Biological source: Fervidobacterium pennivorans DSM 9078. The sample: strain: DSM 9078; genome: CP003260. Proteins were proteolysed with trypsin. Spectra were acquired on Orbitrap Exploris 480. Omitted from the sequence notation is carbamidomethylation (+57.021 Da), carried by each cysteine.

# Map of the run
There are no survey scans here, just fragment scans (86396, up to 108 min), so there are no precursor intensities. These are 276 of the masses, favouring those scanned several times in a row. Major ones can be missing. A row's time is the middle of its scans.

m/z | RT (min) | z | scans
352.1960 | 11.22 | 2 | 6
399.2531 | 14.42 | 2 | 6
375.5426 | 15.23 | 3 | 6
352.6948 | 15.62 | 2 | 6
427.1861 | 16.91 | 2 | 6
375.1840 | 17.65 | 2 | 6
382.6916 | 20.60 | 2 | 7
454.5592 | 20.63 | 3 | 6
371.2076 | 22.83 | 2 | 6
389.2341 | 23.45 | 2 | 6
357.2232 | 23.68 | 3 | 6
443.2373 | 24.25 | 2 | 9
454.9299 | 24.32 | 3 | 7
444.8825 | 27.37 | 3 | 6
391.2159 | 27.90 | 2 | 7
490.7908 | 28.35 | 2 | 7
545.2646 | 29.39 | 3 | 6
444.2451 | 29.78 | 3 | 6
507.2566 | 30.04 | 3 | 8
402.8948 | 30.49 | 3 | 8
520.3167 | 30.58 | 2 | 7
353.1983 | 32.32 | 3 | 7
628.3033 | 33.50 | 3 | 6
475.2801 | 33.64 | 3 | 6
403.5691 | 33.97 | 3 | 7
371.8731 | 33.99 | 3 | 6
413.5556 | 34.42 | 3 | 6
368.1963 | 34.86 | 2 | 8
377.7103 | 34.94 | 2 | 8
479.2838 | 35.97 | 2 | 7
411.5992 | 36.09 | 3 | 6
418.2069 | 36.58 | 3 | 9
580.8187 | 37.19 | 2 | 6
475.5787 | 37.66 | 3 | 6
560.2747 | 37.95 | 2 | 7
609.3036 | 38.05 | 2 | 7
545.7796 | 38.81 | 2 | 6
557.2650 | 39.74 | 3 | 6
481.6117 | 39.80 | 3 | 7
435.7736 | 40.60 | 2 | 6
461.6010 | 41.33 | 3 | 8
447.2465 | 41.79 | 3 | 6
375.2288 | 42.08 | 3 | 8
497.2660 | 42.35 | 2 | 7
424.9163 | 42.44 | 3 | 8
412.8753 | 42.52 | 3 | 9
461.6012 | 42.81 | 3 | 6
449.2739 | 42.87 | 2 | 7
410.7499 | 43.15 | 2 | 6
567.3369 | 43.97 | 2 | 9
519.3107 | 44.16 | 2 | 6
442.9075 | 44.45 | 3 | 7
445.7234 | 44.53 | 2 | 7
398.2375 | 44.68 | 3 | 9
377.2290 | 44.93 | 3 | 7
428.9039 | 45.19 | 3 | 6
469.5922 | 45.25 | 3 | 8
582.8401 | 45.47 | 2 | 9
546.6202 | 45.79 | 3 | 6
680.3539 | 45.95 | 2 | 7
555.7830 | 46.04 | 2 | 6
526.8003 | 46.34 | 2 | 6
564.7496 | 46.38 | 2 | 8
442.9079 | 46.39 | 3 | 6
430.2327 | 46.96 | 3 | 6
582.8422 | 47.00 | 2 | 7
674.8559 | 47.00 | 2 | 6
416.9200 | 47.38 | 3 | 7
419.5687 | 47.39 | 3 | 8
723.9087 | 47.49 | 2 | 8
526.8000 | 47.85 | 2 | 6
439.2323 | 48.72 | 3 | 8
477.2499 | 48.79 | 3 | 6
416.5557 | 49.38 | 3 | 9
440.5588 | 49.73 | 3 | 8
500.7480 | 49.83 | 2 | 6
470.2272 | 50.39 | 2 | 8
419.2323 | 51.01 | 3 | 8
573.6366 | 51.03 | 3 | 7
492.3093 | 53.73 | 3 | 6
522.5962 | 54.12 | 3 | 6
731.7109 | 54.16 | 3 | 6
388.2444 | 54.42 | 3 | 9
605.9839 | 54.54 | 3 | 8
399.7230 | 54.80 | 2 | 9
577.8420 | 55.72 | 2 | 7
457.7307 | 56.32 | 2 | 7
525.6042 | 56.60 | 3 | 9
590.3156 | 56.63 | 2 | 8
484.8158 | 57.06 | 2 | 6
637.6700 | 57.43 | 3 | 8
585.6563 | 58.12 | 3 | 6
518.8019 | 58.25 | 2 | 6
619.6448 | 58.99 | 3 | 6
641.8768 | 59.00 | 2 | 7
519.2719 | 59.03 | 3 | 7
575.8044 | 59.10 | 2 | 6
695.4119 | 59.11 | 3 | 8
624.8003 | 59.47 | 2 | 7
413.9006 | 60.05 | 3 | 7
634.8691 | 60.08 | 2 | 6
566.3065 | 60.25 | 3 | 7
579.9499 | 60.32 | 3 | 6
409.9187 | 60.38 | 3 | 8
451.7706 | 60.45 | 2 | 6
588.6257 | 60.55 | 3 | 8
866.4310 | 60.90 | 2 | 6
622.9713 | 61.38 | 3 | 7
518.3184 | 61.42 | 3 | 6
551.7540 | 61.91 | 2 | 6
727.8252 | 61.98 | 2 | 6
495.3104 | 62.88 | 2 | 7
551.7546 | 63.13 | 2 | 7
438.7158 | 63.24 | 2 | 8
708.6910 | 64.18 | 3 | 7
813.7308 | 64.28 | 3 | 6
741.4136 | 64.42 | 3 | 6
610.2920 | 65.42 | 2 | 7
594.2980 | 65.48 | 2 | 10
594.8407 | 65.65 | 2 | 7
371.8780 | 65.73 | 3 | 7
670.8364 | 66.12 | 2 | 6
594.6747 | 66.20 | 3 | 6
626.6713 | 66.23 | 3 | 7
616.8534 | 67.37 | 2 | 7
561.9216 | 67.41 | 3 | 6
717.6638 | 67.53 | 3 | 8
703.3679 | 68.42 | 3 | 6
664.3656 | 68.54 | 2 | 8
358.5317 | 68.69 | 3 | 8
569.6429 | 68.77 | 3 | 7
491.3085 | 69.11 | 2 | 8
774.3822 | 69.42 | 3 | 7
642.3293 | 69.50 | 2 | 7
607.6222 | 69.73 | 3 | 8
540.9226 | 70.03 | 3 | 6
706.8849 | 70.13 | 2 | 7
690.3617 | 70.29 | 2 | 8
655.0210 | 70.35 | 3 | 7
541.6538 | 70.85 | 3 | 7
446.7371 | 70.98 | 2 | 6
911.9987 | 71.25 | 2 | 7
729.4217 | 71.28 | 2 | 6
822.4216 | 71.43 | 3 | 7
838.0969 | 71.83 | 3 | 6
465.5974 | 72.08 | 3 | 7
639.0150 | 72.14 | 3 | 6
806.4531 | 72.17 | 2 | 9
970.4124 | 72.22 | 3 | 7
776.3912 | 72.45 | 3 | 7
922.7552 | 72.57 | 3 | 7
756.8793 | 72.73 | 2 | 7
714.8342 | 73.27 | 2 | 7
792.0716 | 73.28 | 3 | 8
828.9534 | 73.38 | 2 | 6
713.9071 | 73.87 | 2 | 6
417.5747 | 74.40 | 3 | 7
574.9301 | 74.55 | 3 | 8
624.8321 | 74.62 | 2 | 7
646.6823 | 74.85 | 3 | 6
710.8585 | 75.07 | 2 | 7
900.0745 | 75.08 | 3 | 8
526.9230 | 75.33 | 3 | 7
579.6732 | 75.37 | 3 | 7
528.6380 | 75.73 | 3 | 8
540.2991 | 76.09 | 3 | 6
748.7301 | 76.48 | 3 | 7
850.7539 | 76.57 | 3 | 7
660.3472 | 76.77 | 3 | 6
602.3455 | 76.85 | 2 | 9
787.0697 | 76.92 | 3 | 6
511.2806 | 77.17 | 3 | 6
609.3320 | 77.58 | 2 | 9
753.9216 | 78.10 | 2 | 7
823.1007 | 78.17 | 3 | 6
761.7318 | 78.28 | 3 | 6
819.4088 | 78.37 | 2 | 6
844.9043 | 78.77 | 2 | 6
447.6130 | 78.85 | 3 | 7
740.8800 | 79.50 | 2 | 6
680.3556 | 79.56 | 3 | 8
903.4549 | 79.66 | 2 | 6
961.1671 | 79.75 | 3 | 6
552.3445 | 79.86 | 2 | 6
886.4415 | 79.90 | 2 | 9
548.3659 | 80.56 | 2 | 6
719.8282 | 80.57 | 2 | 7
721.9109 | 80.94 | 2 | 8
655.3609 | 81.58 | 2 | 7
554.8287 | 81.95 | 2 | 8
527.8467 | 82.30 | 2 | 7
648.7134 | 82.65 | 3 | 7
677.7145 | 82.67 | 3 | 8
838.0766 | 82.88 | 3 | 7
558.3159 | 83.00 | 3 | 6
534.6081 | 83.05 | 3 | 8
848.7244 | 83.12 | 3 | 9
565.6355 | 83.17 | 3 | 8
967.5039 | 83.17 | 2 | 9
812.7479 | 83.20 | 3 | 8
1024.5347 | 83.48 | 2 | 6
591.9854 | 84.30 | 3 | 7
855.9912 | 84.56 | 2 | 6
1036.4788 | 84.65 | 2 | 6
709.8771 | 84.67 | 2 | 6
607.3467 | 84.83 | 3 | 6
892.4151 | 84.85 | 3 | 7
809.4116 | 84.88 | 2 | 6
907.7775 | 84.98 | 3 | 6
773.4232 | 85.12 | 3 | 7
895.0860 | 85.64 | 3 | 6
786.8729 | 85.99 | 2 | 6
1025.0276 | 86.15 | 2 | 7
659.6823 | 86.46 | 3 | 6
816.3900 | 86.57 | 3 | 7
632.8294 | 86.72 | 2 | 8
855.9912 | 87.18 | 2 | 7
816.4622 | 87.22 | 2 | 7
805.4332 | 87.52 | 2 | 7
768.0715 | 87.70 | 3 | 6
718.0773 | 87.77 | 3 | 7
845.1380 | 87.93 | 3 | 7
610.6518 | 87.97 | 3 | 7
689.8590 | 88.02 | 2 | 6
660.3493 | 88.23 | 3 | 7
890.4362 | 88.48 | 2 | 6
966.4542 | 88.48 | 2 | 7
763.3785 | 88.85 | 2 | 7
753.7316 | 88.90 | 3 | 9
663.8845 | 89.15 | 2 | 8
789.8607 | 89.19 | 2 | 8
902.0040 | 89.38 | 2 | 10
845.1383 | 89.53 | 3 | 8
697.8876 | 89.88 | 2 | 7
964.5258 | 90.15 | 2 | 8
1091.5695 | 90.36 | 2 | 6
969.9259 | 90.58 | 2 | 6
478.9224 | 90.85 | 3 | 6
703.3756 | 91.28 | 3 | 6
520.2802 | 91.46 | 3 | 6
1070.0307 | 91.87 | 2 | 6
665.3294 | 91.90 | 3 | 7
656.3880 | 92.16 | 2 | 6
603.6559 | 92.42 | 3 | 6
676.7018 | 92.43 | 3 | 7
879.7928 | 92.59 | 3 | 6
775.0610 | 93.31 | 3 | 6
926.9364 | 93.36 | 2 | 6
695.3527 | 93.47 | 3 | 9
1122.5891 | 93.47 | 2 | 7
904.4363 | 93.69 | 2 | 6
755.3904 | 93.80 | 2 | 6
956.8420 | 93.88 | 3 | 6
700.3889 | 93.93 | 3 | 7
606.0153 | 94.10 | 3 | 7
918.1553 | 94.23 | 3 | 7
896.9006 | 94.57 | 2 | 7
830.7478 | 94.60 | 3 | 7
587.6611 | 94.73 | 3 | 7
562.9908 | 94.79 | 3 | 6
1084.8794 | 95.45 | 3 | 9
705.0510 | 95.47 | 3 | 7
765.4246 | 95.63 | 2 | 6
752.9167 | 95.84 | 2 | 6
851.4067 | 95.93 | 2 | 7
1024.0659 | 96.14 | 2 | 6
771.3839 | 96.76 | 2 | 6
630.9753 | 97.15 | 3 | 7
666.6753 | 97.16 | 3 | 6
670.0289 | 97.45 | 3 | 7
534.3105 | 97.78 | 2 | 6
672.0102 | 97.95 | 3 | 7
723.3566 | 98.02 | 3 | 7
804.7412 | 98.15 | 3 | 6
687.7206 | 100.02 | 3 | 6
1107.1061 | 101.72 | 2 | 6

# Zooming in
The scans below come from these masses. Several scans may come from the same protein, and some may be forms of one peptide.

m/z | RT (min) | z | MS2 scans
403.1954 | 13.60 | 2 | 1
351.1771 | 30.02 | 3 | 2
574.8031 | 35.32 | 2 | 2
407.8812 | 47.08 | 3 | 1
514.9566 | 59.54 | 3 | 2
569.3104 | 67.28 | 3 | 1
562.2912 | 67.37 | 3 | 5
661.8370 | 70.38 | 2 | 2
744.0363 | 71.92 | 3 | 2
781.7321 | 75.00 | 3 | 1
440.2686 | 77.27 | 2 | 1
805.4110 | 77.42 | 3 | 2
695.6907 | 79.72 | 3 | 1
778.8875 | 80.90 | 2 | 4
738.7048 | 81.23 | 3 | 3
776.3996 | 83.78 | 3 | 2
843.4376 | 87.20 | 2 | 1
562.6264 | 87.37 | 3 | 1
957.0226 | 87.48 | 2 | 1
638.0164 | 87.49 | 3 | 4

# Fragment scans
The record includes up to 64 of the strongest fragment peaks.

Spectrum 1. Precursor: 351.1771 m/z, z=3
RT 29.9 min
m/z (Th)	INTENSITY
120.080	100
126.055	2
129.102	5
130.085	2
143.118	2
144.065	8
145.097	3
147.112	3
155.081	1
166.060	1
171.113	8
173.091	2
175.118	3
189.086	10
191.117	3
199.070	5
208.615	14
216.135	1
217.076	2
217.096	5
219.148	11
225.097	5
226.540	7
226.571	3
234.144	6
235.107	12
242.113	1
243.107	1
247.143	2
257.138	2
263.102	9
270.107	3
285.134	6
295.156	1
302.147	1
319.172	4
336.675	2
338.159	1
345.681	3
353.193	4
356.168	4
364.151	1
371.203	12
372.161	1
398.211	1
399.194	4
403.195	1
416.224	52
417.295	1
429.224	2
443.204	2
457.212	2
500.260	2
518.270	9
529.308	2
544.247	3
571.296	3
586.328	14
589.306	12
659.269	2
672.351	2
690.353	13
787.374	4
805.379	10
Labelled peaks:
| m/z | ion |
|---|---|
| 147.112 | y1 |
| 234.144 | y2 |
| 371.203 | y3 |
| 518.270 | y4 |
| 589.306 | y5 |
| 295.156 | y5++ |
| 690.353 | y6 |
| 345.681 | y6++ |
| 805.379 | y7 |
| 403.195 | y7++ |
| 247.143 | b2 |
| 129.102 | y1-H2O |
| 130.085 | y1-NH3 |
| 216.135 | y2-H2O |
| 353.193 | y3-H2O |
| 500.260 | y4-H2O |
| 571.296 | y5-H2O |
| 336.675 | y6-H2O++ |
| 787.374 | y7-H2O |
| 219.148 | a2 |
| 145.097 | TA-CO internal |
| 155.081 | TA-H2O internal |
| 173.091 | TA internal |
| 225.097 | HS internal |
| 235.107 | FD-CO internal |
| 257.138 | FH-CO internal |
| 263.102 | FD internal |
| 285.134 | FH internal |
| 356.168 | AFH internal |
| 364.151 | FDT internal |
| 443.204 | AFHS internal |
| 120.080 | imm. F |
What it could be: {"VFDTAFHSK": 0.99}
Protein: Acetate kinase (ackA, H9UAT5)

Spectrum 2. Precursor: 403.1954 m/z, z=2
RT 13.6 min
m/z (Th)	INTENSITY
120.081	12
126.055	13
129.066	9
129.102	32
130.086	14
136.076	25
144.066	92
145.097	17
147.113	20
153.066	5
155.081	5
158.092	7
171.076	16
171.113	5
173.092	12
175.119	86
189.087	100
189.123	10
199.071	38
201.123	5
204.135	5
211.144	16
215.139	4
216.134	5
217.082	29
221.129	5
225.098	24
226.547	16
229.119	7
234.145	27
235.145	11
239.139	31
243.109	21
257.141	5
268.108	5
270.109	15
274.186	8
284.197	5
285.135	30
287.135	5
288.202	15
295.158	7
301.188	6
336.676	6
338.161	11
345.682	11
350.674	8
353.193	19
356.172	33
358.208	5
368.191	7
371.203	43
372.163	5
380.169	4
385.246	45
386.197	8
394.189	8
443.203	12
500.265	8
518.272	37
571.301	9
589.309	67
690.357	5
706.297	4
Compared with scan 1, this peptide measures about 246.13 Da lighter. Recurring here: scan 1's y1, y2, y3, y4, y5, y5++, y6 and y6++.
Labelled peaks:
| m/z | ion |
|---|---|
| 147.113 | y1 |
| 234.145 | y2 |
| 371.203 | y3 |
| 518.272 | y4 |
| 589.309 | y5 |
| 295.158 | y5++ |
| 690.357 | y6 |
| 345.682 | y6++ |
| 217.082 | b2 |
| 129.102 | y1-H2O |
| 130.086 | y1-NH3 |
| 216.134 | y2-H2O |
| 353.193 | y3-H2O |
| 500.265 | y4-H2O |
| 571.301 | y5-H2O |
| 336.676 | y6-H2O++ |
| 199.071 | b2-H2O |
| 270.109 | b3-H2O |
| 189.087 | a2 |
| 394.189 | precursor-H2O++ |
| 145.097 | TA-CO internal |
| 155.081 | TA-H2O internal |
| 173.092 | TA internal |
| 225.098 | HS internal |
| 257.141 | FH-CO internal |
| 285.135 | FH internal |
| 356.172 | AFH internal |
| 443.203 | AFHS internal |
| 120.081 | imm. F |
What it could be: {"DTAFHSK": 0.99}
Protein: Acetate kinase (ackA, H9UAT5)

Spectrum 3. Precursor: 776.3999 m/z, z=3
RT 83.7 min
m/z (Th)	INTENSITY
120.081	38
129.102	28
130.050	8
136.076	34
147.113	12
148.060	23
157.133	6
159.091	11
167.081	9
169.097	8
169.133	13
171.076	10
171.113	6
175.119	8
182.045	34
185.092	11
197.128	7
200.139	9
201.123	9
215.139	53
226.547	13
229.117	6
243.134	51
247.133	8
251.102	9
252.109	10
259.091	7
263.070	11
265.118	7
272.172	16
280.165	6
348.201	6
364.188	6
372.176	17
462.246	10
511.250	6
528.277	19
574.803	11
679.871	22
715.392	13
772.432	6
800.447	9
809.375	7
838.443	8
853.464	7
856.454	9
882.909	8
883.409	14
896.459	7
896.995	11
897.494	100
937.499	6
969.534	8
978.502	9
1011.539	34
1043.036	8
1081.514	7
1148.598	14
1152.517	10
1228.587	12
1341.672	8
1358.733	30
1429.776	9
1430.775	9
Labelled peaks:
| m/z | ion |
|---|---|
| 175.119 | y1 |
| 800.447 | y7 |
| 897.494 | y8 |
| 1011.539 | y9 |
| 1148.598 | y10 |
| 574.803 | y10++ |
| 1358.733 | y12 |
| 679.871 | y12++ |
| 1429.776 | y13 |
| 715.392 | y13++ |
| 853.464 | y15++ |
| 978.502 | y17++ |
| 1043.036 | y18++ |
| 243.134 | b2 |
| 372.176 | b3 |
| 215.139 | a2 |
| 169.097 | AP internal |
| 171.113 | GI internal |
| 251.102 | YS internal |
| 252.109 | HN internal |
| 259.091 | EE internal |
| 348.201 | PLH internal |
| 364.188 | SYL internal |
| 462.246 | PLHN internal |
| 136.076 | imm. Y |
| 1430.775 | y13 isotope |
What it could be: {"LEEYSYLAPLHNPPNIMGIR": 0.99}
Protein: Acetate kinase (ackA, H9UAT5)

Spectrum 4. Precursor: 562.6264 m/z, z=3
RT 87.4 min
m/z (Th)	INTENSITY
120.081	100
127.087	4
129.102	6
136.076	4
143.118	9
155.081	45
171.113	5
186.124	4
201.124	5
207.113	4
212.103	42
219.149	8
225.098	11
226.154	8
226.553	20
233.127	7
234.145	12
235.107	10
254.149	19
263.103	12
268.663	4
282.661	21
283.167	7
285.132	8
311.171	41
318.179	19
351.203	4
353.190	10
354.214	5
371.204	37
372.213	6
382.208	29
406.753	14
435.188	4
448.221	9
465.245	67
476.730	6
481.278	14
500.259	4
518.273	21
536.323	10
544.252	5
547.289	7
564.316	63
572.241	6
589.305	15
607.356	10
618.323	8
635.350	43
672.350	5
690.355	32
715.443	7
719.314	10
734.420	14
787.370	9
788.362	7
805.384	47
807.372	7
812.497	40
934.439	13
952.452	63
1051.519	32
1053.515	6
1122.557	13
Relative to scan 1, the neutral mass is about 634.35 Da heavier. The peaks in common include scan 1's y2, y3, y4, y5, y6 and y7.
Labelled peaks:
| m/z | ion |
|---|---|
| 234.145 | y2 |
| 371.204 | y3 |
| 518.273 | y4 |
| 589.305 | y5 |
| 690.355 | y6 |
| 805.384 | y7 |
| 952.452 | y8 |
| 476.730 | y8++ |
| 1051.519 | y9 |
| 1122.557 | y10 |
| 155.081 | b2 |
| 254.149 | b3 |
| 351.203 | b4 |
| 465.245 | b5 |
| 564.316 | b6 |
| 635.350 | b7 |
| 734.420 | b8 |
| 129.102 | y1-H2O |
| 353.190 | y3-H2O |
| 500.259 | y4-H2O |
| 672.350 | y6-H2O |
| 787.370 | y7-H2O |
| 788.362 | y7-NH3 |
| 934.439 | y8-H2O |
| 448.221 | b5-NH3 |
| 547.289 | b6-NH3 |
| 618.323 | b7-NH3 |
| 127.087 | a2 |
| 226.154 | a3 |
| 607.356 | a7 |
| 143.118 | VA-CO internal |
| 171.113 | VA internal |
| 212.103 | PN internal |
| 225.098 | HS internal |
| 235.107 | FD-CO internal |
| 263.103 | FD internal |
| 285.132 | FH internal |
| 311.171 | VPN internal |
| 318.179 | AVF internal |
| 382.208 | PNVA internal |
| 435.188 | FDTA internal |
| 481.278 | PNVAV internal |
| 120.081 | imm. F |
What it could be: {"PGVPNVAVFDTAFHSK": 0.99}
Protein: Acetate kinase (ackA, H9UAT5)

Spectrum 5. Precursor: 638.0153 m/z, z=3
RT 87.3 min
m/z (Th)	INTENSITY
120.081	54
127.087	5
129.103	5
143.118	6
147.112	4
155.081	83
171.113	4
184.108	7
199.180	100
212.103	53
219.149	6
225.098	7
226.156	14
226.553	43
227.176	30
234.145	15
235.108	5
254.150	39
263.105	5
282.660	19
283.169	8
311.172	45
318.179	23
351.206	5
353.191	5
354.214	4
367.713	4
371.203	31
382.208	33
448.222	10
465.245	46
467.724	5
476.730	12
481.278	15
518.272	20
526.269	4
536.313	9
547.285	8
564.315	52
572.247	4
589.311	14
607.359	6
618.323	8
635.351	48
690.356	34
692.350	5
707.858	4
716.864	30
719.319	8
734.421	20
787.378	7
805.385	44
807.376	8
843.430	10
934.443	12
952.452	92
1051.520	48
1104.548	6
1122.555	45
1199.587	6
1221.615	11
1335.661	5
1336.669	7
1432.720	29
Compared with scan 4, the neutral mass is about 226.17 Da heavier. Recurring here: scan 4's y4, y5, y6, y7, y8, y8++, y9 and y10.
Labelled peaks:
| m/z | ion |
|---|---|
| 147.112 | y1 |
| 234.145 | y2 |
| 371.203 | y3 |
| 518.272 | y4 |
| 589.311 | y5 |
| 690.356 | y6 |
| 805.385 | y7 |
| 952.452 | y8 |
| 476.730 | y8++ |
| 1051.520 | y9 |
| 526.269 | y9++ |
| 1122.555 | y10 |
| 1221.615 | y11 |
| 1335.661 | y12 |
| 1432.720 | y13 |
| 716.864 | y13++ |
| 843.430 | y16++ |
| 227.176 | b2 |
| 129.103 | y1-H2O |
| 353.191 | y3-H2O |
| 787.378 | y7-H2O |
| 934.443 | y8-H2O |
| 467.724 | y8-H2O++ |
| 1104.548 | y10-H2O |
| 707.858 | y13-H2O++ |
| 199.180 | a2 |
| 127.087 | PG-CO internal |
| 143.118 | VA-CO internal |
| 155.081 | PG internal |
| 171.113 | VA internal |
| 184.108 | PN-CO internal |
| 212.103 | PN internal |
| 225.098 | HS internal |
| 235.108 | FD-CO internal |
| 254.150 | PGV internal |
| 263.105 | FD internal |
| 311.172 | VPN internal |
| 318.179 | AVF internal |
| 382.208 | PNVA internal |
| 465.245 | PGVPN internal |
| 481.278 | PNVAV internal |
| 564.315 | PGVPNV internal |
| 120.081 | imm. F |
| 1336.669 | y12 isotope |
What it could be: {"LLPGVPNVAVFDTAFHSK": 0.99}
Protein: Acetate kinase (ackA, H9UAT5)

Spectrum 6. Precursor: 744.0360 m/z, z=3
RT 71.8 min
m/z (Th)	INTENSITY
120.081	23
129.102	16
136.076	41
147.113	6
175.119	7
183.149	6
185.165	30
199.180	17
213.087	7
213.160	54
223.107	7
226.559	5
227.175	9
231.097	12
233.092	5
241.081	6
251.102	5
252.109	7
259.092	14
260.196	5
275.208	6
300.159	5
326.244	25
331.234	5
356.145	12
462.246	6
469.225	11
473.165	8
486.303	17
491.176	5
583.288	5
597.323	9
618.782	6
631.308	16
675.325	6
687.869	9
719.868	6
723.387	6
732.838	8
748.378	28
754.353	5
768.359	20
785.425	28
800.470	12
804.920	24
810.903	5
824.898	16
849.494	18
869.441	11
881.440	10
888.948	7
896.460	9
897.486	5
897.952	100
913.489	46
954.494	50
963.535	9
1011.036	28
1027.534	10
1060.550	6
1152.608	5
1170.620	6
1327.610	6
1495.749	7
Labelled peaks:
| m/z | ion |
|---|---|
| 175.119 | y1 |
| 913.489 | y8 |
| 1027.534 | y9 |
| 687.869 | y12++ |
| 723.387 | y13++ |
| 259.092 | b2 |
| 849.494 | y8-CH4SO |
| 896.460 | y8-NH3 |
| 963.535 | y9-CH4SO |
| 241.081 | b2-H2O |
| 491.176 | b4-H2O |
| 231.097 | a2 |
| 136.076 | imm. Y |
What it could be: {"EEYSYLAPLHNPPNIM[Oxidation]GIR": 0.85, "other": 0.15}
Protein: Acetate kinase (ackA, H9UAT5)

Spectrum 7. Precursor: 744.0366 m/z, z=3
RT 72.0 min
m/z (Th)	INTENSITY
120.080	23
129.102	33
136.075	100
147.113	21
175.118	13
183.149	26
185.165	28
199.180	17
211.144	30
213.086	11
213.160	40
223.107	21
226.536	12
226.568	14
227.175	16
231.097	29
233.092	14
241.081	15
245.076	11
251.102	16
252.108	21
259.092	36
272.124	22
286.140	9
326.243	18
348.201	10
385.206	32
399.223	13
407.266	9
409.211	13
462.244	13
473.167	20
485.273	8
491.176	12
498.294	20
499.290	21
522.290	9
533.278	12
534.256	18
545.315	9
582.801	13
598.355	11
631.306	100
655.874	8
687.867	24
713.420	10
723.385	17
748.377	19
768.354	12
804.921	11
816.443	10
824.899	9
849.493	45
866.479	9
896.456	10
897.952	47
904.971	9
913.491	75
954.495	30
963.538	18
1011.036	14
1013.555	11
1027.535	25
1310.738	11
The same precursor as scan 6 and at about the same time. Recurring here: scan 6's b2, y1, y8, y9, y12++ and y13++.
Labelled peaks:
| m/z | ion |
|---|---|
| 175.118 | y1 |
| 816.443 | y7 |
| 913.491 | y8 |
| 1027.535 | y9 |
| 582.801 | y10++ |
| 687.867 | y12++ |
| 723.385 | y13++ |
| 904.971 | y16++ |
| 259.092 | b2 |
| 849.493 | y8-CH4SO |
| 896.456 | y8-NH3 |
| 963.538 | y9-CH4SO |
| 1310.738 | y12-CH4SO |
| 655.874 | y12-CH4SO++ |
| 241.081 | b2-H2O |
| 491.176 | b4-H2O |
| 231.097 | a2 |
| 348.201 | PLH internal |
| 462.244 | PLHN internal |
| 136.075 | imm. Y |
What it could be: {"EEYSYLAPLHNPPNIM[Oxidation]GIR": 0.98}
Protein: Acetate kinase (ackA, H9UAT5)

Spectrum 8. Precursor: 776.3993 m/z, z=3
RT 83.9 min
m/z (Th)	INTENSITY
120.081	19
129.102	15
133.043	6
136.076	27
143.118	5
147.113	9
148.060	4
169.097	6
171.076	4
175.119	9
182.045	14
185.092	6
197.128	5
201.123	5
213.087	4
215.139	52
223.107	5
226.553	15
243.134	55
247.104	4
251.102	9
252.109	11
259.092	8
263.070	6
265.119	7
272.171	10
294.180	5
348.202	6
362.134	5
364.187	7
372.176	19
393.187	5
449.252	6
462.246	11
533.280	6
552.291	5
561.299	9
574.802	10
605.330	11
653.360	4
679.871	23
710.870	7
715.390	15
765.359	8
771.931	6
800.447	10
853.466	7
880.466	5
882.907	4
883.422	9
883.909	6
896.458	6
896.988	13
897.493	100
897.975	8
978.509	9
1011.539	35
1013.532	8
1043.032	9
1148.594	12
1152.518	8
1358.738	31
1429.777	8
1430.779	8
The same precursor as scan 3 and at about the same time. Recurring here: that scan's y10++, y12, y12++, y13, y13++, y15++, y17++ and y18++.
Labelled peaks:
| m/z | ion |
|---|---|
| 175.119 | y1 |
| 800.447 | y7 |
| 897.493 | y8 |
| 449.252 | y8++ |
| 1011.539 | y9 |
| 1148.594 | y10 |
| 574.802 | y10++ |
| 1358.738 | y12 |
| 679.871 | y12++ |
| 1429.777 | y13 |
| 715.390 | y13++ |
| 771.931 | y14++ |
| 853.466 | y15++ |
| 896.988 | y16++ |
| 978.509 | y17++ |
| 1043.032 | y18++ |
| 243.134 | b2 |
| 372.176 | b3 |
| 880.466 | y8-NH3 |
| 215.139 | a2 |
| 169.097 | AP internal |
| 223.107 | YS-CO internal |
| 251.102 | YS internal |
| 252.109 | HN internal |
| 259.092 | EE internal |
| 348.202 | PLH internal |
| 364.187 | SYL internal |
| 462.246 | PLHN internal |
| 136.076 | imm. Y |
| 1430.779 | y13 isotope |
What it could be: {"LEEYSYLAPLHNPPNIMGIR": 0.99}
Protein: Acetate kinase (ackA, H9UAT5)

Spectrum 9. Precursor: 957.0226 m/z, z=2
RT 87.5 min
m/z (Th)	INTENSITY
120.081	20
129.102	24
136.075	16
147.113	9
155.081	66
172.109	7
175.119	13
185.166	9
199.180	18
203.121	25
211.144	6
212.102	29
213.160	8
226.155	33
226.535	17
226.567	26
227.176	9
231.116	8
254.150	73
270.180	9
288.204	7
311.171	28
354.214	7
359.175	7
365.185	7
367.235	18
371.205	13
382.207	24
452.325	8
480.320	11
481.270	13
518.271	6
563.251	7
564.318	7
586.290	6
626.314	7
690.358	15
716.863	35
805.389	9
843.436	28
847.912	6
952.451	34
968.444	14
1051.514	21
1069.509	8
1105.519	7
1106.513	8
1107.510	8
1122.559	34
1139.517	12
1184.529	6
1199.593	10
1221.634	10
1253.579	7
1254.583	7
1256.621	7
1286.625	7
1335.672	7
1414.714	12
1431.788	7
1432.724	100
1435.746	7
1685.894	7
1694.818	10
Labelled peaks:
| m/z | ion |
|---|---|
| 147.113 | y1 |
| 371.205 | y3 |
| 518.271 | y4 |
| 690.358 | y6 |
| 805.389 | y7 |
| 952.451 | y8 |
| 1051.514 | y9 |
| 1122.559 | y10 |
| 1221.634 | y11 |
| 1335.672 | y12 |
| 1432.724 | y13 |
| 716.863 | y13++ |
| 1685.894 | y16 |
| 843.436 | y16++ |
| 227.176 | b2 |
| 480.320 | b5 |
| 129.102 | y1-H2O |
| 1105.519 | y10-NH3 |
| 1414.714 | y13-H2O |
| 199.180 | a2 |
| 452.325 | a5 |
| 254.150 | PGV internal |
| 270.180 | VAV internal |
| 311.171 | VPN internal |
| 367.235 | LPGV internal |
| 382.207 | PNVA internal |
| 564.318 | PGVPNV internal |
| 120.081 | imm. F |
| 1106.513 | y10-NH3 isotope |
| 1107.510 | y10-NH3 2nd isotope |
What it could be: {"LLPGVPNVAVFDTAFHSK at M+1": 0.99}
Protein: Acetate kinase (ackA, H9UAT5)

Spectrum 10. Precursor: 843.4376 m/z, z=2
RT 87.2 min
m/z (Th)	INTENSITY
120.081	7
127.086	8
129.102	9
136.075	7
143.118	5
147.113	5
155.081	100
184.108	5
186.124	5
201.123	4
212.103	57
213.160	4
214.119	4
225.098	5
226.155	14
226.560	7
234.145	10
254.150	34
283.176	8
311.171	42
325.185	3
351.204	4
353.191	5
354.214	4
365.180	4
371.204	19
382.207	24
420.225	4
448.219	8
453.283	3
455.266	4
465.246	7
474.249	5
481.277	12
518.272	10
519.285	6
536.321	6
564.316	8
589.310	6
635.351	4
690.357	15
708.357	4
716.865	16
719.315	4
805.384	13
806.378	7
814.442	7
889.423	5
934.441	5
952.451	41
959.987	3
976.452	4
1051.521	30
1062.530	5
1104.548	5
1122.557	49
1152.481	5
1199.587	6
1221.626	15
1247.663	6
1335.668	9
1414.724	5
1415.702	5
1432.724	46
The same neutral mass as scan 4, at another charge and at about the same time. Shared peaks include scan 4's y3, y4, y5, y6, y7, y8, y9 and y10.
Labelled peaks:
| m/z | ion |
|---|---|
| 147.113 | y1 |
| 234.145 | y2 |
| 371.204 | y3 |
| 518.272 | y4 |
| 589.310 | y5 |
| 690.357 | y6 |
| 805.384 | y7 |
| 952.451 | y8 |
| 1051.521 | y9 |
| 1122.557 | y10 |
| 1221.626 | y11 |
| 1335.668 | y12 |
| 1432.724 | y13 |
| 716.865 | y13++ |
| 155.081 | b2 |
| 254.150 | b3 |
| 351.204 | b4 |
| 465.246 | b5 |
| 564.316 | b6 |
| 635.351 | b7 |
| 129.102 | y1-H2O |
| 353.191 | y3-H2O |
| 934.441 | y8-H2O |
| 1104.548 | y10-H2O |
| 1415.702 | y13-NH3 |
| 708.357 | y13-NH3++ |
| 448.219 | b5-NH3 |
| 127.086 | a2 |
| 226.155 | a3 |
| 536.321 | a6 |
| 184.108 | PN-CO internal |
| 186.124 | NV-CO internal |
| 212.103 | PN internal |
| 214.119 | NV internal |
| 225.098 | HS internal |
| 311.171 | VPN internal |
| 382.207 | PNVA internal |
| 481.277 | PNVAV internal |
| 120.081 | imm. F |
What it could be: {"PGVPNVAVFDTAFHSK": 0.99}
Protein: Acetate kinase (ackA, H9UAT5)

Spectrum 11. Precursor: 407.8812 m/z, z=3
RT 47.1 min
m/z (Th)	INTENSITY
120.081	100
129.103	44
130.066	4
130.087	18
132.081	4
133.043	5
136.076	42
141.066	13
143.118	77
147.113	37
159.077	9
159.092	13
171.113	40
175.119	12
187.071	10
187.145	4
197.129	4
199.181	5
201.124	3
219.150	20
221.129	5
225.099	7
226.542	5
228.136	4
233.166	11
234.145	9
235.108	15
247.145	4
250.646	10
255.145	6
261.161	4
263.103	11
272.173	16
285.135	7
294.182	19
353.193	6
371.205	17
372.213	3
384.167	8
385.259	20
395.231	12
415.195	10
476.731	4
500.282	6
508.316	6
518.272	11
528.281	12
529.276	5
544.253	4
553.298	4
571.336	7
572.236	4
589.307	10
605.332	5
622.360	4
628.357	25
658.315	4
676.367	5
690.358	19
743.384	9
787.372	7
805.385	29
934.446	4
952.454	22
Relative to scan 1, this peptide measures about 170.11 Da heavier. The peaks in common include scan 1's y1, y2, y3, y4, y5, y6 and y7.
Labelled peaks:
| m/z | ion |
|---|---|
| 147.113 | y1 |
| 234.145 | y2 |
| 371.205 | y3 |
| 518.272 | y4 |
| 589.307 | y5 |
| 690.358 | y6 |
| 805.385 | y7 |
| 952.454 | y8 |
| 476.731 | y8++ |
| 171.113 | b2 |
| 129.103 | y1-H2O |
| 130.087 | y1-NH3 |
| 353.193 | y3-H2O |
| 787.372 | y7-H2O |
| 934.446 | y8-H2O |
| 143.118 | a2 |
| 219.150 | VF-CO internal |
| 225.099 | HS internal |
| 235.108 | FD-CO internal |
| 247.145 | VF internal |
| 263.103 | FD internal |
| 285.135 | FH internal |
| 120.081 | imm. F |
What it could be: {"VAVFDTAFHSK": 0.99}
Protein: Acetate kinase (ackA, H9UAT5)

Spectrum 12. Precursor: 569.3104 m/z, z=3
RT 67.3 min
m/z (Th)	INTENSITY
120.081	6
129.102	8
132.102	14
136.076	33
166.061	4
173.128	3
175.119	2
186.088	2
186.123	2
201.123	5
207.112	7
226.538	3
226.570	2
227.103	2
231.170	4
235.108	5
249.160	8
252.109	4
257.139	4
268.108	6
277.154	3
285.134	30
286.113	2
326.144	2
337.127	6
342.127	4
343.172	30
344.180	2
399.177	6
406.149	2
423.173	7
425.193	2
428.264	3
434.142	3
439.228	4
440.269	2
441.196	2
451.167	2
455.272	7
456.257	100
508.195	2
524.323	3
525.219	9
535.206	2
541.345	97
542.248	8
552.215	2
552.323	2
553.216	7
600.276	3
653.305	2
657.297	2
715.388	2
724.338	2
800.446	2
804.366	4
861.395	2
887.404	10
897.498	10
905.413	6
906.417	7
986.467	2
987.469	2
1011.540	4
Labelled peaks:
| m/z | ion |
|---|---|
| 175.119 | y1 |
| 800.446 | y7 |
| 897.498 | y8 |
| 1011.540 | y9 |
| 715.388 | y13++ |
| 277.154 | b2 |
| 249.160 | a2 |
| 136.076 | imm. Y |
What it could be: {"YLAPLHNPPNIMGIR": 0.45, "other": 0.55}
Protein: Acetate kinase (ackA, H9UAT5), if the peptide is right

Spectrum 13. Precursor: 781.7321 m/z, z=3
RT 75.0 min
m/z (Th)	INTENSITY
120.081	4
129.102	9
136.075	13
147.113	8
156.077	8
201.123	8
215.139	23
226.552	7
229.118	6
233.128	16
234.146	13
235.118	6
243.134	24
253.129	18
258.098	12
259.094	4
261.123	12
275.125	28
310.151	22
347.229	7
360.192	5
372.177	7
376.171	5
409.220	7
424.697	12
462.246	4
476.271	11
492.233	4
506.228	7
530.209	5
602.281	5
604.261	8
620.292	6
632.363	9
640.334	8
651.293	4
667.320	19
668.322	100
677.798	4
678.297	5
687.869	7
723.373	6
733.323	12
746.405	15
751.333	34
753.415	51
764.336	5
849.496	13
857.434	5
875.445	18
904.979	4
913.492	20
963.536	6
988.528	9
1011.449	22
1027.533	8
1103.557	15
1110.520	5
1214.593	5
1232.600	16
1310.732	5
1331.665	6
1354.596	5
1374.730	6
Relative to scan 3, this peptide measures about 16.00 Da heavier. Recurring here: scan 3's b2 and b3. Moved by the same mass, divided by the ion's charge: that scan's y8 to 913.492, y9 to 1027.533, y12 to 1374.730, y12++ to 687.869.
Labelled peaks:
| m/z | ion |
|---|---|
| 913.492 | y8 |
| 1027.533 | y9 |
| 1374.730 | y12 |
| 687.869 | y12++ |
| 904.979 | y16++ |
| 243.134 | b2 |
| 372.177 | b3 |
| 849.496 | y8-CH4SO |
| 963.536 | y9-CH4SO |
| 1310.732 | y12-CH4SO |
| 604.261 | b5-H2O |
| 215.139 | a2 |
| 136.075 | imm. Y |
What it could be: {"LEEYSYLAPLHNPPNIM[Oxidation]GIR": 0.75, "LEEYSYLAPLHNP[Oxidation]PNIMGIR": 0.05, "LEEYSYLAPLHNPP[Oxidation]NIMGIR": 0.05}
The doubt is over which residue is modified.
Protein: Acetate kinase (ackA, H9UAT5)

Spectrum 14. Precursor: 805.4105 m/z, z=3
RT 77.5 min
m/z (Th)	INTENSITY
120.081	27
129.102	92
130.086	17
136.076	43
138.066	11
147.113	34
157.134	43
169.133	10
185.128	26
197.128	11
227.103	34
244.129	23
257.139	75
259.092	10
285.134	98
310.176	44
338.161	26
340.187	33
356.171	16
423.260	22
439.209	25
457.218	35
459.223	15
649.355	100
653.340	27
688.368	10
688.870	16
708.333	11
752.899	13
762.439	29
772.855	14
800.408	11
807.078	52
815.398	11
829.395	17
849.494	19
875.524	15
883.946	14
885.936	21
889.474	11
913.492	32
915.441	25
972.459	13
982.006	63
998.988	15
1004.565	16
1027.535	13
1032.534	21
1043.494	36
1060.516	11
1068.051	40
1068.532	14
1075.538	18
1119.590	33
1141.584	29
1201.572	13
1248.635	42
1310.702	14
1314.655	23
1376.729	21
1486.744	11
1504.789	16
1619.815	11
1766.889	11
Labelled peaks:
| m/z | ion |
|---|---|
| 913.492 | y8 |
| 1027.535 | y9 |
| 185.128 | b2 |
| 849.494 | y8-CH4SO |
| 157.134 | a2 |
| 136.076 | imm. Y |
What it could be: {"ALEEYSYLAPLHNPPNIM[Oxidation]GIR": 0.60, "SKHNLFGFGSFIYTTYEKFK": 0.10, "other": 0.30}
Different peptides fit this precursor.
Protein: Acetate kinase (ackA, H9UAT5), if the peptide is right

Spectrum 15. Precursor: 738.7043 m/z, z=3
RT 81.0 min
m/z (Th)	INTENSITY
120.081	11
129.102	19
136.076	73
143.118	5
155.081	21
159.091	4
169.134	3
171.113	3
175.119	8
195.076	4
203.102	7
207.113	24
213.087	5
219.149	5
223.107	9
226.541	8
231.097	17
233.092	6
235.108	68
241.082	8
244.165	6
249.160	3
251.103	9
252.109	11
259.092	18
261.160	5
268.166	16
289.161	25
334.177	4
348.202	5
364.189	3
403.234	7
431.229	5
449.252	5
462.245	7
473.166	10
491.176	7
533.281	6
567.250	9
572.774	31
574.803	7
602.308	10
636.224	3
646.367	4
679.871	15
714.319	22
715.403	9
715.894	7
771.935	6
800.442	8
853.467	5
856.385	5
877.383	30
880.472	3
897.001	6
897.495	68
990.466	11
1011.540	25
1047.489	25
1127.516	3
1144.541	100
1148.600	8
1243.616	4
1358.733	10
Compared with scan 6, the neutral mass is about 16.00 Da lighter. The peaks in common include that scan's b2 and y1. Moved by the same mass, divided by the ion's charge: scan 6's y8 to 897.495, y9 to 1011.540, y12++ to 679.871.
Labelled peaks:
| m/z | ion |
|---|---|
| 175.119 | y1 |
| 800.442 | y7 |
| 897.495 | y8 |
| 449.252 | y8++ |
| 1011.540 | y9 |
| 1148.600 | y10 |
| 574.803 | y10++ |
| 1358.733 | y12 |
| 679.871 | y12++ |
| 771.935 | y14++ |
| 853.467 | y15++ |
| 259.092 | b2 |
| 880.472 | y8-NH3 |
| 241.082 | b2-H2O |
| 491.176 | b4-H2O |
| 231.097 | a2 |
| 348.202 | PLH internal |
| 364.189 | SYL internal |
| 462.245 | PLHN internal |
| 136.076 | imm. Y |
What it could be: {"EEYSYLAPLHNPPNIMGIR": 0.99}
Protein: Acetate kinase (ackA, H9UAT5)

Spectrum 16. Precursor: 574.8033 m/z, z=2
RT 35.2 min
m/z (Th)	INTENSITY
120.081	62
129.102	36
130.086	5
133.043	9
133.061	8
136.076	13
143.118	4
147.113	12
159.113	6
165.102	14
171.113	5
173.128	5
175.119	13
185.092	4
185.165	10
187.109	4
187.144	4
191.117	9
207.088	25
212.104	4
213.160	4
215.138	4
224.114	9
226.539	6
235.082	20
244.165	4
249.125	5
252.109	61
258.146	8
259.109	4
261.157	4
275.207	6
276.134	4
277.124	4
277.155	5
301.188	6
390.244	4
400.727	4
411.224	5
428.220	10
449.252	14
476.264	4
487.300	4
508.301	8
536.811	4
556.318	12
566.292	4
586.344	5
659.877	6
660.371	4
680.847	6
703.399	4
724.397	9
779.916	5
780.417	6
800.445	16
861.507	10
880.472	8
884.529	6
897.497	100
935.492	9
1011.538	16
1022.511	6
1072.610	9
Compared with scan 15, this peptide measures about 1065.50 Da lighter. Shared peaks include that scan's y1, y7, y8, y8++ and y9.
Labelled peaks:
| m/z | ion |
|---|---|
| 175.119 | y1 |
| 476.264 | y4 |
| 800.445 | y7 |
| 400.727 | y7++ |
| 897.497 | y8 |
| 449.252 | y8++ |
| 1011.538 | y9 |
| 252.109 | b2 |
| 880.472 | y8-NH3 |
| 235.082 | b2-NH3 |
| 224.114 | a2 |
| 566.292 | precursor-NH3++ |
What it could be: {"HNPPNIMGIR": 0.99}
Protein: Acetate kinase (ackA, H9UAT5)

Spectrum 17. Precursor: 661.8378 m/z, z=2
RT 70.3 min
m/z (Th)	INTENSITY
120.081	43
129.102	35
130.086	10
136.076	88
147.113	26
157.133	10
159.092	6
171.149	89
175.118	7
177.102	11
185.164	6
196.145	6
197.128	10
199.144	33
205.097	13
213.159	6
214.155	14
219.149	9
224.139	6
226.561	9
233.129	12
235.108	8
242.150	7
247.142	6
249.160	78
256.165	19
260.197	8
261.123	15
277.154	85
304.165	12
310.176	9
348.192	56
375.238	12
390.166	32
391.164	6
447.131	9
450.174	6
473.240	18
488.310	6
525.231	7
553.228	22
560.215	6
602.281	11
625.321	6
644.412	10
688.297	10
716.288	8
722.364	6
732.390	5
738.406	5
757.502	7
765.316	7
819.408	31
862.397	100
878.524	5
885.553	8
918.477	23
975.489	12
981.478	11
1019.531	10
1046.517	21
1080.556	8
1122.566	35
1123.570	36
Labelled peaks:
| m/z | ion |
|---|---|
| 147.113 | y1 |
| 310.176 | y2 |
| 473.240 | y3 |
| 602.281 | y4 |
| 862.397 | y6 |
| 975.489 | y7 |
| 1046.517 | y8 |
| 277.154 | b2 |
| 348.192 | b3 |
| 129.102 | y1-H2O |
| 130.086 | y1-NH3 |
| 249.160 | a2 |
| 233.129 | PY-CO internal |
| 235.108 | YA internal |
| 261.123 | PY internal |
| 390.166 | PYE internal |
| 553.228 | PYEY internal |
| 716.288 | PYEYY internal |
| 136.076 | imm. Y |
What it could be: {"LYAIPYEYYK": 0.99}
Protein: Acetate kinase (ackA, H9UAT5)

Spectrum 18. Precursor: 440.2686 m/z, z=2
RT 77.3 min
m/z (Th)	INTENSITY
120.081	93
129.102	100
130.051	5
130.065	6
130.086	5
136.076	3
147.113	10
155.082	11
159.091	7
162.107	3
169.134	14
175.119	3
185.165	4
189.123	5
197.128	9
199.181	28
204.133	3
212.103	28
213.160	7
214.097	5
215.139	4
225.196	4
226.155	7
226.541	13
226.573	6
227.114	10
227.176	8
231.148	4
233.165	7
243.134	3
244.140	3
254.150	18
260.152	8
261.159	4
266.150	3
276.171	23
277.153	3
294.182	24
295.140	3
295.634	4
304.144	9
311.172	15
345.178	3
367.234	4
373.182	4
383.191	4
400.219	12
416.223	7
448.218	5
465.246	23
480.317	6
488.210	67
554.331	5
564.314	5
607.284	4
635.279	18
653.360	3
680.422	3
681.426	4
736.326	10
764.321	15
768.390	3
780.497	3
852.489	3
Labelled peaks:
| m/z | ion |
|---|---|
| 189.123 | y2 |
| 400.219 | y4 |
| 653.360 | y7 |
| 227.176 | b2 |
| 480.317 | b5 |
| 383.191 | y4-NH3 |
| 199.181 | a2 |
What it could be: {"LLPGVPNVA": 0.35, "other": 0.65}
Protein: Acetate kinase (ackA, H9UAT5), if the peptide is right

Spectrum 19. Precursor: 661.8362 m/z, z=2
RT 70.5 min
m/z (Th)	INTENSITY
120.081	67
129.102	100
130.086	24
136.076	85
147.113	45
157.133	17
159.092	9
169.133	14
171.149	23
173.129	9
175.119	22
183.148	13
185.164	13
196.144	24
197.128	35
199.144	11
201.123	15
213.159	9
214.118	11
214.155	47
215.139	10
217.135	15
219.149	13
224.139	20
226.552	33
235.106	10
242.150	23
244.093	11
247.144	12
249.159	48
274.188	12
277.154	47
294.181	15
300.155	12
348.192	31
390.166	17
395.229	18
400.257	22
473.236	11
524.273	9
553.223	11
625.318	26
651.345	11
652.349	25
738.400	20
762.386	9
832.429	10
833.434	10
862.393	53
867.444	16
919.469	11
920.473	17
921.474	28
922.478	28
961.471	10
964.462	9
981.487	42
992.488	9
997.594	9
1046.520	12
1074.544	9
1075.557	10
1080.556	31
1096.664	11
The same precursor as scan 17 and at about the same time. Recurring here: that scan's b2, b3, y1, y3, y6 and y8.
Labelled peaks:
| m/z | ion |
|---|---|
| 147.113 | y1 |
| 473.236 | y3 |
| 862.393 | y6 |
| 1046.520 | y8 |
| 277.154 | b2 |
| 348.192 | b3 |
| 129.102 | y1-H2O |
| 130.086 | y1-NH3 |
| 832.429 | b7-H2O |
| 249.159 | a2 |
| 390.166 | PYE internal |
| 136.076 | imm. Y |
| 833.434 | b7-H2O isotope |
What it could be: {"LYAIPYEYYK": 0.98}
Protein: Acetate kinase (ackA, H9UAT5)

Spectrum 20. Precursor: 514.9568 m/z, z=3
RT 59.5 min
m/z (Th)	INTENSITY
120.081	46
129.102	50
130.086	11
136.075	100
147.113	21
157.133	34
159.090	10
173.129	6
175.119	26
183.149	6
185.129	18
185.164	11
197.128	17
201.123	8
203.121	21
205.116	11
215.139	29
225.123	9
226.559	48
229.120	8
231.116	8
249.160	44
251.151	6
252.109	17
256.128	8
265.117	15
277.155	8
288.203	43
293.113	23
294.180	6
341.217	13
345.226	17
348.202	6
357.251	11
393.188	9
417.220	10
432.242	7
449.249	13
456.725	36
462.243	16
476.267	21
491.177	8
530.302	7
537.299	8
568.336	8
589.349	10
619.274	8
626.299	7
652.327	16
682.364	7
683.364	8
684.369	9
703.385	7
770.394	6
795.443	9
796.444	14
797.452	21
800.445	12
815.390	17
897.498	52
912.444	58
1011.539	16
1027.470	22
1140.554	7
Compared with scan 16, this peptide measures about 394.26 Da heavier. Shared peaks include scan 16's y1, y4, y7, y8, y8++ and y9.
Labelled peaks:
| m/z | ion |
|---|---|
| 175.119 | y1 |
| 288.203 | y2 |
| 345.226 | y3 |
| 476.267 | y4 |
| 589.349 | y5 |
| 703.385 | y6 |
| 800.445 | y7 |
| 897.498 | y8 |
| 449.249 | y8++ |
| 1011.539 | y9 |
| 185.129 | b2 |
| 157.133 | a2 |
| 348.202 | PLH internal |
| 462.243 | PLHN internal |
What it could be: {"LAPLHNPPNIMGIR": 0.99}
Protein: Acetate kinase (ackA, H9UAT5)

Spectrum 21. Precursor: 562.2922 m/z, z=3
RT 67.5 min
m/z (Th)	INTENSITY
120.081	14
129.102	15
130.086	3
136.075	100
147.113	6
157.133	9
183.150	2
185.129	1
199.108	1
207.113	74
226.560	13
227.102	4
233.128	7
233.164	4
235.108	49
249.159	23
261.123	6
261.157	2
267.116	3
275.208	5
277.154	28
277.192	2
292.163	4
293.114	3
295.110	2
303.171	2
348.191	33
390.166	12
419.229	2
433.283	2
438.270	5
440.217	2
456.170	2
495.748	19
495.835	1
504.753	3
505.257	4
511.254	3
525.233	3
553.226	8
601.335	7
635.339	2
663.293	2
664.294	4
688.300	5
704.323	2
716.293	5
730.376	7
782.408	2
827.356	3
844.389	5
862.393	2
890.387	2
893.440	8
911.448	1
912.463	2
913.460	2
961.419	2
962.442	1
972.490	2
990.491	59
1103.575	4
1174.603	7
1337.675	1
Labelled peaks:
| m/z | ion |
|---|---|
| 147.113 | y1 |
| 275.208 | y2 |
| 438.270 | y3 |
| 601.335 | y4 |
| 730.376 | y5 |
| 893.440 | y6 |
| 990.491 | y7 |
| 495.748 | y7++ |
| 1103.575 | y8 |
| 1174.603 | y9 |
| 1337.675 | y10 |
| 235.108 | b2 |
| 348.191 | b3 |
| 511.254 | b4 |
| 129.102 | y1-H2O |
| 130.086 | y1-NH3 |
| 972.490 | y7-H2O |
| 207.113 | a2 |
| 157.133 | AI-CO internal |
| 185.129 | AI internal |
| 233.128 | PY-CO internal |
| 249.159 | YL-CO internal |
| 261.123 | PY internal |
| 277.154 | YL internal |
| 292.163 | YK internal |
| 293.114 | YE internal |
| 390.166 | PYE internal |
| 440.217 | YLY internal |
| 553.226 | PYEY internal |
| 716.293 | PYEYY internal |
| 844.389 | PYEYYK internal |
| 136.075 | imm. Y |
What it could be: {"AYLYAIPYEYYKK": 0.99}
Protein: Acetate kinase (ackA, H9UAT5)

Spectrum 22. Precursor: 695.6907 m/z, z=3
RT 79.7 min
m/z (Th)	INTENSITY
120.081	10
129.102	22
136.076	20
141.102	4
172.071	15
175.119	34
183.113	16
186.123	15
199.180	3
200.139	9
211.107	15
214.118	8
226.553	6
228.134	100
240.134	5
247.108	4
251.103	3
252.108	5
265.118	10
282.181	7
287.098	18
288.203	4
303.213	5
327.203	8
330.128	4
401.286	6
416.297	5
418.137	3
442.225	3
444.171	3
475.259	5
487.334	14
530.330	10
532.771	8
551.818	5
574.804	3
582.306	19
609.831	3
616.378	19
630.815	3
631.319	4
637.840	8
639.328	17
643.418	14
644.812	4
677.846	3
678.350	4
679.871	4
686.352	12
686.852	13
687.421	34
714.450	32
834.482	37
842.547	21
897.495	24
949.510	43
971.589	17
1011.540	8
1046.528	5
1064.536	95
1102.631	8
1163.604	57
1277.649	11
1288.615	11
Compared with scan 15, this peptide measures about 129.04 Da lighter. The peaks in common include that scan's y1, y8, y9, y10++ and y12++.
Labelled peaks:
| m/z | ion |
|---|---|
| 175.119 | y1 |
| 288.203 | y2 |
| 897.495 | y8 |
| 1011.540 | y9 |
| 574.804 | y10++ |
| 679.871 | y12++ |
| 265.118 | a2 |
| 136.076 | imm. Y |
What it could be: {"EYSYLAPLHNPPNIMGIR": 0.55, "other": 0.45}
Protein: Acetate kinase (ackA, H9UAT5), if the peptide is right

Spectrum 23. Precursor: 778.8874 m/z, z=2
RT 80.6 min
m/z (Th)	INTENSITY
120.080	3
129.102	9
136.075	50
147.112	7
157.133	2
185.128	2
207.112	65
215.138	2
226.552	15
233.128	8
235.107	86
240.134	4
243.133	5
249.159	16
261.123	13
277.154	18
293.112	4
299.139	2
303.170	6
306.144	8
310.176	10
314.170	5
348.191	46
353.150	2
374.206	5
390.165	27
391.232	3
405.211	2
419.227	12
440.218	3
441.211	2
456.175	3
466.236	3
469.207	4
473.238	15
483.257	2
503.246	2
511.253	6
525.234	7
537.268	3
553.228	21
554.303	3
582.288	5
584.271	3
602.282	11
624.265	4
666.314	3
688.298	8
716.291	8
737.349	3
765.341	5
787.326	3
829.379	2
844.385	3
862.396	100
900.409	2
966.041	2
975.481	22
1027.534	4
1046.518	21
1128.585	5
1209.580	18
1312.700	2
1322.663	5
Compared with scan 21, this peptide measures about 128.09 Da lighter. Recurring here: scan 21's b2, b3, b4 and y1. Moved by the same mass: that scan's y3 to 310.176 (y2 here), y4 to 473.238 (y3 here), y5 to 602.282 (y4 here), y6 to 765.341 (y5 here), y7 to 862.396 (y6 here).
Labelled peaks:
| m/z | ion |
|---|---|
| 147.112 | y1 |
| 310.176 | y2 |
| 473.238 | y3 |
| 602.282 | y4 |
| 765.341 | y5 |
| 862.396 | y6 |
| 975.481 | y7 |
| 1046.518 | y8 |
| 1209.580 | y9 |
| 1322.663 | y10 |
| 235.107 | b2 |
| 348.191 | b3 |
| 511.253 | b4 |
| 582.288 | b5 |
| 129.102 | y1-H2O |
| 584.271 | y4-H2O |
| 844.385 | y6-H2O |
| 207.112 | a2 |
| 483.257 | a4 |
| 157.133 | AI-CO internal |
| 185.128 | AI internal |
| 233.128 | PY-CO internal |
| 249.159 | YL-CO internal |
| 261.123 | PY internal |
| 277.154 | YL internal |
| 293.112 | YE internal |
| 374.206 | IPY internal |
| 390.165 | PYE internal |
| 440.218 | YLY internal |
| 456.175 | YEY internal |
| 503.246 | IPYE internal |
| 553.228 | PYEY internal |
| 716.291 | PYEYY internal |
| 136.075 | imm. Y |
What it could be: {"AYLYAIPYEYYK": 0.99}
Protein: Acetate kinase (ackA, H9UAT5)

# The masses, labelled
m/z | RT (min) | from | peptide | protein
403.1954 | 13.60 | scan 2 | DTAFHSK | ackA
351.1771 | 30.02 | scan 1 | VFDTAFHSK | ackA
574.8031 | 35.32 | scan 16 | HNPPNIMGIR | ackA
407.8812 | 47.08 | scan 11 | VAVFDTAFHSK | ackA
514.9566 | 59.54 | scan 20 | LAPLHNPPNIMGIR | ackA
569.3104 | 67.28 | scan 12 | YLAPLHNPPNIMGIR (only a guess) | ackA, if the peptide is right
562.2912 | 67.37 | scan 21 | AYLYAIPYEYYKK | ackA
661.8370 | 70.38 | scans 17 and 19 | LYAIPYEYYK | ackA
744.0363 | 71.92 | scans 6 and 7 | EEYSYLAPLHNPPNIM[Oxidation]GIR | ackA
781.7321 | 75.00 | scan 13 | LEEYSYLAPLHNPPNIM[Oxidation]GIR (site uncertain) | ackA
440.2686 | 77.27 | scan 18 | LLPGVPNVA (only a guess) | ackA, if the peptide is right
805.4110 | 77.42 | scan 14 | ALEEYSYLAPLHNPPNIM[Oxidation]GIR (uncertain) | ackA, if the peptide is right
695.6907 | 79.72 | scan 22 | EYSYLAPLHNPPNIMGIR (uncertain) | ackA, if the peptide is right
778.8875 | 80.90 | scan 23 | AYLYAIPYEYYK | ackA
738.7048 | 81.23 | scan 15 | EEYSYLAPLHNPPNIMGIR | ackA
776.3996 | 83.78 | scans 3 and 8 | LEEYSYLAPLHNPPNIMGIR | ackA
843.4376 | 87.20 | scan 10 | PGVPNVAVFDTAFHSK | ackA
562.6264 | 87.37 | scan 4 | PGVPNVAVFDTAFHSK | ackA
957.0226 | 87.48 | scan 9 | LLPGVPNVAVFDTAFHSK at M+1 | ackA
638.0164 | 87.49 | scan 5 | LLPGVPNVAVFDTAFHSK | ackA

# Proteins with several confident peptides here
- Scans 1, 2, 3, 4, 5, 6, 7, 8, 9, 10, 11, 13, 15, 16, 17, 19, 20, 21 and 23: 12 peptides of Acetate kinase (ackA, H9UAT5). These scans cover residues 112-131, 136-153 and 158-170 of its 406 residues. Scans 12, 14, 18 and 22 may belong here too.